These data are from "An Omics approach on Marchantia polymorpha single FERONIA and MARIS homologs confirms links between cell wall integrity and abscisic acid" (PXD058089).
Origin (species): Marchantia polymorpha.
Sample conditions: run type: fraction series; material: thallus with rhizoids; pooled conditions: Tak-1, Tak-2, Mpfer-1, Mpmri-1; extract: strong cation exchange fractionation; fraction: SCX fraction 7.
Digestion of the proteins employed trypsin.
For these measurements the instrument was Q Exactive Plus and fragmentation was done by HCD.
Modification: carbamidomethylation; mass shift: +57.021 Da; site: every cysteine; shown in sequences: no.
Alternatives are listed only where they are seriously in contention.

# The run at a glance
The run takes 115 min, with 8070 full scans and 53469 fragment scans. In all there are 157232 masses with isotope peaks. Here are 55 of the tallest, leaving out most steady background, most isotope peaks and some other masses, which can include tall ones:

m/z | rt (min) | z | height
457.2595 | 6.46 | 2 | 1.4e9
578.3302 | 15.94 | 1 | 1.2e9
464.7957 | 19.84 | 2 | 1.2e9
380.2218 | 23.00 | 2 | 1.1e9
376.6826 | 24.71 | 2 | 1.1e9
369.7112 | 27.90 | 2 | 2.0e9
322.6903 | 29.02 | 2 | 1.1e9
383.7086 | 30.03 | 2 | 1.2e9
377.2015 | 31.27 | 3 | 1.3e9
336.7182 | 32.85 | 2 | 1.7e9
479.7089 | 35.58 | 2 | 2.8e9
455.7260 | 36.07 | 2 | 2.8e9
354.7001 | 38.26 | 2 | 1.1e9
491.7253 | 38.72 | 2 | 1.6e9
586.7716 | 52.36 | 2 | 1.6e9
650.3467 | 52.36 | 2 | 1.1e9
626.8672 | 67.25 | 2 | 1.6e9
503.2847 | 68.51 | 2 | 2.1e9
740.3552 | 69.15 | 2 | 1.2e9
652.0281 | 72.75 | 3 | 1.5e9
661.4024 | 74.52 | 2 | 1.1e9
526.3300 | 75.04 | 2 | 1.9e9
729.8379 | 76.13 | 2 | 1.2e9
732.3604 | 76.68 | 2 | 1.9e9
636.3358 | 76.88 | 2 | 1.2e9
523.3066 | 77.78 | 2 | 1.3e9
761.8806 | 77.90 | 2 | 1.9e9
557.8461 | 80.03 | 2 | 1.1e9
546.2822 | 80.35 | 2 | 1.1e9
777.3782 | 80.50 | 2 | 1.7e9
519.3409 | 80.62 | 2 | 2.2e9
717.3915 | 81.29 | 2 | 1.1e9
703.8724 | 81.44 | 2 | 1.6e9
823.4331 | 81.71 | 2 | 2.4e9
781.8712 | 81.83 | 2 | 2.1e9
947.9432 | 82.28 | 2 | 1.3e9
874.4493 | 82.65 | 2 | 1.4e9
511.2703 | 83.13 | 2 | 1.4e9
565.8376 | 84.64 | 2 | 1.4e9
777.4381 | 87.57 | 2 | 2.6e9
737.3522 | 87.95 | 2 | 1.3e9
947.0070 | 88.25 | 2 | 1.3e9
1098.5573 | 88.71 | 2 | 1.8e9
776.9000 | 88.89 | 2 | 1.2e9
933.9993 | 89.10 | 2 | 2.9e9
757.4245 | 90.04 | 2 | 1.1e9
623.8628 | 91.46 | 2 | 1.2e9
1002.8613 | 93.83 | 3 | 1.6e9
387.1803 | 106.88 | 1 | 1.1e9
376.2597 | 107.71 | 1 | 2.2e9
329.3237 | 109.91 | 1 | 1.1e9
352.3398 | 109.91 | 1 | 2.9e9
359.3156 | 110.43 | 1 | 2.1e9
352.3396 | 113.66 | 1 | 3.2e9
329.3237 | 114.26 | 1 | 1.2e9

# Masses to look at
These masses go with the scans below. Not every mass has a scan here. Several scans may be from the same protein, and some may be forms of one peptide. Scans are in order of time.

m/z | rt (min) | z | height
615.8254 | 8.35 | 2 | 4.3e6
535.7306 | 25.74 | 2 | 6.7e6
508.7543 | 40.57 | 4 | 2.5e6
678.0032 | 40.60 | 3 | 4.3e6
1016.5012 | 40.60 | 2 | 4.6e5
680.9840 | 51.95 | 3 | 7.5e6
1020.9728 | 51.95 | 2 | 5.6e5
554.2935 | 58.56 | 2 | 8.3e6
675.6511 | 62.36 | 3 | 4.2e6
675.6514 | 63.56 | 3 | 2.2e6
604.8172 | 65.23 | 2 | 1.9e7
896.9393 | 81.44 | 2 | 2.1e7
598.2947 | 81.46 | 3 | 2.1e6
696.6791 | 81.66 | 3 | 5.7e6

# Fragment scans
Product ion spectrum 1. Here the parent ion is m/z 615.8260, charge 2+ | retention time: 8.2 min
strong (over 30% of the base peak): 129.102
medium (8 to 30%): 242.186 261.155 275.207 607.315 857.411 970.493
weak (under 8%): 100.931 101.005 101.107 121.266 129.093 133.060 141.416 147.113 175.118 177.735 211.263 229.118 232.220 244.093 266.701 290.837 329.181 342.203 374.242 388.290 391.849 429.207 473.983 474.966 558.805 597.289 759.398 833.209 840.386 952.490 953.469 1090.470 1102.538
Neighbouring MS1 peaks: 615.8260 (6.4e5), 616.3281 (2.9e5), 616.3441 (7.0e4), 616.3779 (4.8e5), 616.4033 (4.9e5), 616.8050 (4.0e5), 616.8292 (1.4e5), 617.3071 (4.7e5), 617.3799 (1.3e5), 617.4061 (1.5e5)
Matched peaks:
133.060,y1
261.155,y2
374.242,y3
759.398,y7
1102.538,y10
857.411,b8
429.207,b8^2
970.493,b9
840.386,b8-17
952.490,b9-18
953.469,b9-17
101.107,a1
607.315,p-17^2
Peptide: KTQNAANELKN
Assignment confidence: very strong

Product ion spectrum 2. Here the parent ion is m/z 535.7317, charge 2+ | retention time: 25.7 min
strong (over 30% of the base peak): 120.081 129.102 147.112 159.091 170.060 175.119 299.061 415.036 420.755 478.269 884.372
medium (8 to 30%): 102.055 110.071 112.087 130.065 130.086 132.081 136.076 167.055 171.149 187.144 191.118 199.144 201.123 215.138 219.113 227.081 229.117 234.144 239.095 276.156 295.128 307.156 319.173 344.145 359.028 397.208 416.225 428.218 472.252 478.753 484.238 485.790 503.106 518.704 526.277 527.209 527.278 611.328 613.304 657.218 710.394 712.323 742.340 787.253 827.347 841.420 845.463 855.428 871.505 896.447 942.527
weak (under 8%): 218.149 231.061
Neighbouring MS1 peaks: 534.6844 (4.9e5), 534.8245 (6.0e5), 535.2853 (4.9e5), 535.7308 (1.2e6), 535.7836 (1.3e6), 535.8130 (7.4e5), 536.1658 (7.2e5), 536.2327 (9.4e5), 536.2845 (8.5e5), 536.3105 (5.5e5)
Matched peaks:
147.112,y1
234.144,y2
397.208,y3
484.238,y4
712.323,y6
827.347,y7
884.372,y8
129.102,y1-18
130.086,y1-17
657.218,b6-17
527.209,p-17^2
136.076,imm Y
159.091,imm W
Peptide: WGDNNSYSK
Assignment confidence: very strong

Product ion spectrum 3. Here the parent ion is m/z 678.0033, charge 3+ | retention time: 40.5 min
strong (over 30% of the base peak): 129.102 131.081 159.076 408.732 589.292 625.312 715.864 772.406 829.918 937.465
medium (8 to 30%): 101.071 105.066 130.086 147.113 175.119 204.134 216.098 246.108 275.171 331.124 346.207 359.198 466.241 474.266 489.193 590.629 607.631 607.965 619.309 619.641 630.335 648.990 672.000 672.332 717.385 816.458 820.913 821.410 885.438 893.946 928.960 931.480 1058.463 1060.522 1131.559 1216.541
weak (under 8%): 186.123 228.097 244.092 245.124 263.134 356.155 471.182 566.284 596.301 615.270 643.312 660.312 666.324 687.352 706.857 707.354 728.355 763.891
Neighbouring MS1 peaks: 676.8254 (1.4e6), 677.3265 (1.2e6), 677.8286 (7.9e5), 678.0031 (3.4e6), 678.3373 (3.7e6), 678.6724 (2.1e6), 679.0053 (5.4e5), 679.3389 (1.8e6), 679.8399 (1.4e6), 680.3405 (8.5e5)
Matched peaks:
147.113,y1
204.134,y2
275.171,y3
346.207,y4
474.266,y5
589.292,y6
717.385,y7
359.198,y7^2
816.458,y8
408.732,y8^2
931.480,y9
466.241,y9^2
1060.522,y10
1131.559,y11
566.284,y11^2
630.335,y12^2
687.352,y13^2
715.864,y14^2
772.406,y15^2
829.918,y16^2
893.946,y17^2
596.301,y17^3
937.465,y18^2
625.312,y18^3
648.990,y19^3
159.076,b2
246.108,b3
489.193,b5
1216.541,b12
129.102,y1-18
130.086,y1-17
186.123,y2-18
706.857,y14-18^2
707.354,y14-17^2
763.891,y15-17^2
820.913,y16-18^2
821.410,y16-17^2
885.438,y17-17^2
228.097,b3-18
356.155,b4-18
471.182,b5-18
131.081,a2
672.000,p-18^3
672.332,p-17^3
216.098,SQ internal
244.092,QD internal
331.124,SQD internal
101.071,imm Q
Peptide: SASQDLGNKAEDVKDQAAGK
Assignment confidence: very strong

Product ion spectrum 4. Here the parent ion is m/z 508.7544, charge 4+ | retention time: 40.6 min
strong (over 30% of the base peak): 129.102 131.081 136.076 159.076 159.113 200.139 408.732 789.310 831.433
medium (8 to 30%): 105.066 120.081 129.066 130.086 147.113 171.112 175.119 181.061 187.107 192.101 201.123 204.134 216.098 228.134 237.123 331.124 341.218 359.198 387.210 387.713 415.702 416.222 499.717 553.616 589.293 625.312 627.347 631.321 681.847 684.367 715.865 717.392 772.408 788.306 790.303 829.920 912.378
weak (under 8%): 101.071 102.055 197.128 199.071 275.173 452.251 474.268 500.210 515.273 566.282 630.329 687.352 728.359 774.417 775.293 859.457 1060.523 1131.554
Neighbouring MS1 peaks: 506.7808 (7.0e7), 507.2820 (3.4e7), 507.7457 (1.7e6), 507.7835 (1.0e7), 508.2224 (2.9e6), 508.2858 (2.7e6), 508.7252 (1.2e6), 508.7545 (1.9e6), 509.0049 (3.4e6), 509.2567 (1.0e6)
The same neutral mass as scan 3, in a different charge state and at about the same time. The peaks in common include that scan's y11, y11^2, y12^2, y13^2, y14^2, y15^2, y16^2 and y18^3.
Matched peaks:
147.113,y1
204.134,y2
275.173,y3
474.268,y5
589.293,y6
717.392,y7
359.198,y7^2
408.732,y8^2
1060.523,y10
1131.554,y11
566.282,y11^2
630.329,y12^2
687.352,y13^2
715.865,y14^2
772.408,y15^2
515.273,y15^3
829.920,y16^2
553.616,y16^3
625.312,y18^3
159.076,b2
129.102,y1-18
130.086,y1-17
187.107,y2-17
131.081,a2
331.124,SQD internal
101.071,imm Q
102.055,imm E
Peptide: SASQDLGNKAEDVKDQAAGK
Assignment confidence: very strong

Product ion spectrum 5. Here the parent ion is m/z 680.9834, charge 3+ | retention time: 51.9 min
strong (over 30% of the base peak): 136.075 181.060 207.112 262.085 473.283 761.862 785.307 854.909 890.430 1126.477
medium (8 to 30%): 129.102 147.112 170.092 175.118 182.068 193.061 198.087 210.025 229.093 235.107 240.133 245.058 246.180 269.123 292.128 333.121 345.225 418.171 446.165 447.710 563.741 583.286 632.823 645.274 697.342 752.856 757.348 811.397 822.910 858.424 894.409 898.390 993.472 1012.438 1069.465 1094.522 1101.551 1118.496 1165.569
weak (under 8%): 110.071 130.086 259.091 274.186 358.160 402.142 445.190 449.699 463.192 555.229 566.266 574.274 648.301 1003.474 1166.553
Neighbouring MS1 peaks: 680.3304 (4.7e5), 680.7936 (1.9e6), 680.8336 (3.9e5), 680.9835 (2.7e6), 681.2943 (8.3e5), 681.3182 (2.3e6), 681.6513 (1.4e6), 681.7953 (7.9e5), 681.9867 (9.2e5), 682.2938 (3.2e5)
Matched peaks:
147.112,y1
246.180,y2
757.348,y6
894.409,y7
447.710,y7^2
993.472,y8
1094.522,y9
1165.569,y10
583.286,y10^2
632.823,y11^2
697.342,y12^2
761.862,y13^2
811.397,y14^2
854.909,y15^2
890.430,y16^2
262.085,b2
333.121,b3
898.390,b16^2
129.102,y1-18
130.086,y1-17
574.274,y10-18^2
752.856,y13-18^2
822.910,y15-64^2
198.087,b2-64
245.058,b2-17
269.123,b3-64
402.142,b4-18
259.091,EE internal
358.160,VEE internal
445.190,SVEE internal
110.071,imm H
136.075,imm Y
Peptide: NM[Oxidation]ASVEEVATVHNM[Oxidation]SYVK
Assignment confidence: very strong

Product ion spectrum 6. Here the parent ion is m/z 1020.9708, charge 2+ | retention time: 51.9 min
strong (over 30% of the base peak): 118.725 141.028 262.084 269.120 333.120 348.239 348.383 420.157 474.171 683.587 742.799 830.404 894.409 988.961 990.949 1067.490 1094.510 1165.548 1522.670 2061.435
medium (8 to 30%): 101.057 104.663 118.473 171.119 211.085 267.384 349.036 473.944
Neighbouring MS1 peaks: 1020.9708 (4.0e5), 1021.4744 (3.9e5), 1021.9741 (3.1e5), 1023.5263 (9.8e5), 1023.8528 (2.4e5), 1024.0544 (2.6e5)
The same neutral mass as scan 5, in a different charge state and at about the same time. The peaks in common include that scan's b2, b3, y7, y9 and y10.
Matched peaks:
894.409,y7
1094.510,y9
1165.548,y10
262.084,b2
333.120,b3
420.157,b4
988.961,p-64^2
Peptide: NM[Oxidation]ASVEEVATVHNM[Oxidation]SYVK
Assignment confidence: strong

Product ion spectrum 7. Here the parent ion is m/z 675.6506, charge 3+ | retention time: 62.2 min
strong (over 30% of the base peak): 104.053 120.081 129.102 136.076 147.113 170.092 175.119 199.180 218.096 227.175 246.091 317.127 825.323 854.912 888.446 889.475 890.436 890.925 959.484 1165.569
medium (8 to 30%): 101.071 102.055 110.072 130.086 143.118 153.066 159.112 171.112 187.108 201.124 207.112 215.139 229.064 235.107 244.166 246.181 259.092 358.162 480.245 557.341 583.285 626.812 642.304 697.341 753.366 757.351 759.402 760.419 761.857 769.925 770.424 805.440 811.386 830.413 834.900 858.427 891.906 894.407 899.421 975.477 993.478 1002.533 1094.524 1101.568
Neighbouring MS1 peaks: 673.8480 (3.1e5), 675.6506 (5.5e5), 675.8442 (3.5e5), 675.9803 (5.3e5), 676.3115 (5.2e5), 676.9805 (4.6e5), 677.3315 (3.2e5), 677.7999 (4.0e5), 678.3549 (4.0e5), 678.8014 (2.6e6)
Relative to scan 6, the neutral mass is about 16.00 Da lighter. The peaks in common include that scan's y7, y9 and y10. Shifted by that mass: scan 6's b2 to 246.091, b3 to 317.127.
Matched peaks:
147.113,y1
246.181,y2
757.351,y6
894.407,y7
993.478,y8
1094.524,y9
1165.569,y10
583.285,y10^2
697.341,y12^2
761.857,y13^2
811.386,y14^2
854.912,y15^2
890.436,y16^2
246.091,b2
317.127,b3
129.102,y1-18
130.086,y1-17
830.413,y7-64
975.477,y8-18
1101.568,y10-64
858.427,y16-64^2
229.064,b2-17
218.096,a2
358.162,VEE internal
102.055,imm E
104.053,imm M
110.072,imm H
136.076,imm Y
Peptide: NMASVEEVATVHNM[Oxidation]SYVK
Assignment confidence: very strong

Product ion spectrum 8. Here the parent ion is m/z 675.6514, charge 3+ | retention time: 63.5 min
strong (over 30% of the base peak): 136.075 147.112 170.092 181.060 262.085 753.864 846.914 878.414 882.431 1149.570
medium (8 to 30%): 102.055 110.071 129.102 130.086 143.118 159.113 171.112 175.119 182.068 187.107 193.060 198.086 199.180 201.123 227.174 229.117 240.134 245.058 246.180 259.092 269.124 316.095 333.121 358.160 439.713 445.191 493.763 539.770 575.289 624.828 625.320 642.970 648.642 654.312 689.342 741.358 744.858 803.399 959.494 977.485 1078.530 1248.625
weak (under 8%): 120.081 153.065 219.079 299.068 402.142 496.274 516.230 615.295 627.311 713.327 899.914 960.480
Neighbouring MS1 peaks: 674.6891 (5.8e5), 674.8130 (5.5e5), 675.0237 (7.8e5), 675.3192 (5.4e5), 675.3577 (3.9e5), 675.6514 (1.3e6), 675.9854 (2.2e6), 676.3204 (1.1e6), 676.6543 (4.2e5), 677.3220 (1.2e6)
Relative to scan 6, the neutral mass is about 15.99 Da lighter. Shared peaks include scan 6's b2 and b3. Shifted by that mass: that scan's y7 to 878.414, y9 to 1078.530, y10 to 1149.570.
Matched peaks:
147.112,y1
246.180,y2
496.274,y4
627.311,y5
741.358,y6
878.414,y7
439.713,y7^2
977.485,y8
1078.530,y9
539.770,y9^2
1149.570,y10
575.289,y10^2
624.828,y11^2
689.342,y12^2
753.864,y13^2
803.399,y14^2
846.914,y15^2
882.431,y16^2
262.085,b2
333.121,b3
129.102,y1-18
130.086,y1-17
744.858,y13-18^2
198.086,b2-64
245.058,b2-17
269.124,b3-64
316.095,b3-17
402.142,b4-18
143.118,VA-28 internal
159.113,SV-28 internal
171.112,VA internal
187.107,SV internal
201.123,TV internal
219.079,M[Oxidation]A internal
229.117,VE internal
259.092,EE internal
358.160,VEE internal
445.191,SVEE internal
102.055,imm E
110.071,imm H
136.075,imm Y
Peptide: NM[Oxidation]ASVEEVATVHNMSYVK
Assignment confidence: very strong

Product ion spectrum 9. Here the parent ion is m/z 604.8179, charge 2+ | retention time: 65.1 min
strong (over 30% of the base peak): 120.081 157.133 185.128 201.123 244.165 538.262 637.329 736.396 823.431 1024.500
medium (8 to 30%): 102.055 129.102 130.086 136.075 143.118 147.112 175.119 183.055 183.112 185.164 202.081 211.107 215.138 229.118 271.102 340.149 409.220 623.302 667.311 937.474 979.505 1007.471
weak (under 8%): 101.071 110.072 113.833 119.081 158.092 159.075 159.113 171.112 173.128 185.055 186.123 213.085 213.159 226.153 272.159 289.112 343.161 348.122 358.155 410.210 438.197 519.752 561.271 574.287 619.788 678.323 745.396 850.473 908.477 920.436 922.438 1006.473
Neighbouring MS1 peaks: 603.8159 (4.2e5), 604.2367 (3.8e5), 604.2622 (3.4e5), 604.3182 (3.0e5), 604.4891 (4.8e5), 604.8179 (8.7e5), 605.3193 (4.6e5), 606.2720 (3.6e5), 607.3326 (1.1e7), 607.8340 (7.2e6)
Matched peaks:
175.119,y1
409.220,y3
538.262,y4
637.329,y5
736.396,y6
823.431,y7
937.474,y8
1024.500,y9
185.128,b2
272.159,b3
158.092,y1-17
920.436,y8-17
1007.471,y9-17
157.133,a2
244.165,a3
173.128,LS-28 internal
183.112,LS-18 internal
201.123,LS internal
202.081,SN internal
211.107,VE-18 internal
229.118,VE internal
271.102,SNS-18 internal
289.112,SNS internal
102.055,imm E
120.081,imm F
Peptide: ALSNSVVESFR
Assignment confidence: very strong

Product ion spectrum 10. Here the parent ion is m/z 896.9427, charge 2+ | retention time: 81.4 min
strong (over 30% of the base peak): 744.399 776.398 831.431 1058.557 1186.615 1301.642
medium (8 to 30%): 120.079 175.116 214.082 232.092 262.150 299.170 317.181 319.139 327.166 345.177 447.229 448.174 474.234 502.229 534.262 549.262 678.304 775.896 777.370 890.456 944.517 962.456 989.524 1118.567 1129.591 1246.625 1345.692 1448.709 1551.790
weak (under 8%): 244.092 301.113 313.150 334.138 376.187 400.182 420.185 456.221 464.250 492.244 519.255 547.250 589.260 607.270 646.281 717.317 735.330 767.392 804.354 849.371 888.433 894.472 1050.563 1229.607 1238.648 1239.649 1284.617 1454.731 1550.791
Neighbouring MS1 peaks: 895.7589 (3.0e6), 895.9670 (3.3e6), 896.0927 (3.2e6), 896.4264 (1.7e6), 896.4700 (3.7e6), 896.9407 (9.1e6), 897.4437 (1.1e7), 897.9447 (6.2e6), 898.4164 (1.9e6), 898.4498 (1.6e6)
Matched peaks:
175.116,y1
262.150,y2
447.229,y4
534.262,y5
744.399,y7
831.431,y8
944.517,y9
1058.557,y10
1129.591,y11
1186.615,y12
1301.642,y13
1448.709,y14
232.092,b3
345.177,b4
492.244,b5
607.270,b6
735.330,b8
849.371,b9
962.456,b10
464.250,y9-17^2
1284.617,y13-17
214.082,b3-18
327.166,b4-18
474.234,b5-18
589.260,b6-18
646.281,b7-18
717.317,b8-18
317.181,a4
888.433,p-17^2
244.092,DGA internal
299.170,ANL internal
376.187,LFD internal
120.079,imm F
Peptide: SGSLFDGANLSPLSGQSR
Assignment confidence: very strong

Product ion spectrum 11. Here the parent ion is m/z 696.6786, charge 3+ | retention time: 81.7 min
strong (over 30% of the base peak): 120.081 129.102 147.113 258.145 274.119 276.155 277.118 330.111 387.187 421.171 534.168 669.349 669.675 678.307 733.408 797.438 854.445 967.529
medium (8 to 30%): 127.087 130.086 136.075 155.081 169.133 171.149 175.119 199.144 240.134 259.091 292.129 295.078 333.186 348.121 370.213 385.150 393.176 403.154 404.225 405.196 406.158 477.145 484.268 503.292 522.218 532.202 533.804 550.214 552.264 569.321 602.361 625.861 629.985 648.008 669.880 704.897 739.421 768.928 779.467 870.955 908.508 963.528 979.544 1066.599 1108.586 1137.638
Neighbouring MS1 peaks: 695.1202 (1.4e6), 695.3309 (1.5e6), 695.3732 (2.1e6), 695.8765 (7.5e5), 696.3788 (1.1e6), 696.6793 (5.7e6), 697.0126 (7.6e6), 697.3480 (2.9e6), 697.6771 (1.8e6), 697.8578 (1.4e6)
Matched peaks:
175.119,y1
333.186,y3
404.225,y4
503.292,y5
602.361,y6
739.421,y7
370.213,y7^2
854.445,y8
967.529,y9
484.268,y9^2
1066.599,y10
533.804,y10^2
1137.638,y11
569.321,y11^2
625.861,y12^2
704.897,y14^2
733.408,y15^2
768.928,y16^2
797.438,y17^2
870.955,y18^2
629.985,y19^3
348.121,b3
330.111,b3-18
477.145,b4-18
534.168,b5-18
Peptide: EAM[Oxidation]M[Oxidation]GAGASLAVLDHVVAASR
Assignment confidence: very strong

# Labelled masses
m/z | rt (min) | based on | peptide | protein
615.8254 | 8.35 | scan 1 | KTQNAANELKN | Uncharacterized protein (A0A176W523)
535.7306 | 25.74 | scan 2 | WGDNNSYSK | Histone deacetylase domain-containing protein (A0AAF6AKA0)
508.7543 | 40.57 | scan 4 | SASQDLGNKAEDVKDQAAGK | Uncharacterized protein (A0A176W523)
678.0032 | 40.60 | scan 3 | SASQDLGNKAEDVKDQAAGK | Uncharacterized protein (A0A176W523)
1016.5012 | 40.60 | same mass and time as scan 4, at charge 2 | SASQDLGNKAEDVKDQAAGK | Uncharacterized protein (A0A176W523)
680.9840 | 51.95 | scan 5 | NM[Oxidation]ASVEEVATVHNM[Oxidation]SYVK | Histone deacetylase domain-containing protein (A0AAF6AKA0)
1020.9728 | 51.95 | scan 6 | NM[Oxidation]ASVEEVATVHNM[Oxidation]SYVK | Histone deacetylase domain-containing protein (A0AAF6AKA0)
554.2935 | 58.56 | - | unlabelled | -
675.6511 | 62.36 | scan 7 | NMASVEEVATVHNM[Oxidation]SYVK | Histone deacetylase domain-containing protein (A0AAF6AKA0)
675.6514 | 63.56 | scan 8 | NM[Oxidation]ASVEEVATVHNMSYVK | Histone deacetylase domain-containing protein (A0AAF6AKA0)
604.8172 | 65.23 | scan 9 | ALSNSVVESFR | Histone deacetylase domain-containing protein (A0AAF6AKA0)
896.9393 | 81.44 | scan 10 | SGSLFDGANLSPLSGQSR | Histone deacetylase domain-containing protein (A0AAF6AKA0)
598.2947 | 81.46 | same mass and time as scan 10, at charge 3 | SGSLFDGANLSPLSGQSR | Histone deacetylase domain-containing protein (A0AAF6AKA0)
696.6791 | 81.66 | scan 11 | EAM[Oxidation]M[Oxidation]GAGASLAVLDHVVAASR | Histone deacetylase domain-containing protein (A0AAF6AKA0)

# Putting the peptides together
- Scans 1, 3 and 4: 2 peptides of Uncharacterized protein (AXG93_638s1150, A0A176W523). These scans cover residues 125-144 and 224-234 of its 234 residues.
- Scans 2, 5, 6, 7, 8, 9, 10 and 11: 5 peptides of Histone deacetylase domain-containing protein (Mp_1g01300, A0AAF6AKA0). These scans cover residues 61-87, 154-171, 203-223 and 413-423 of its 462 residues.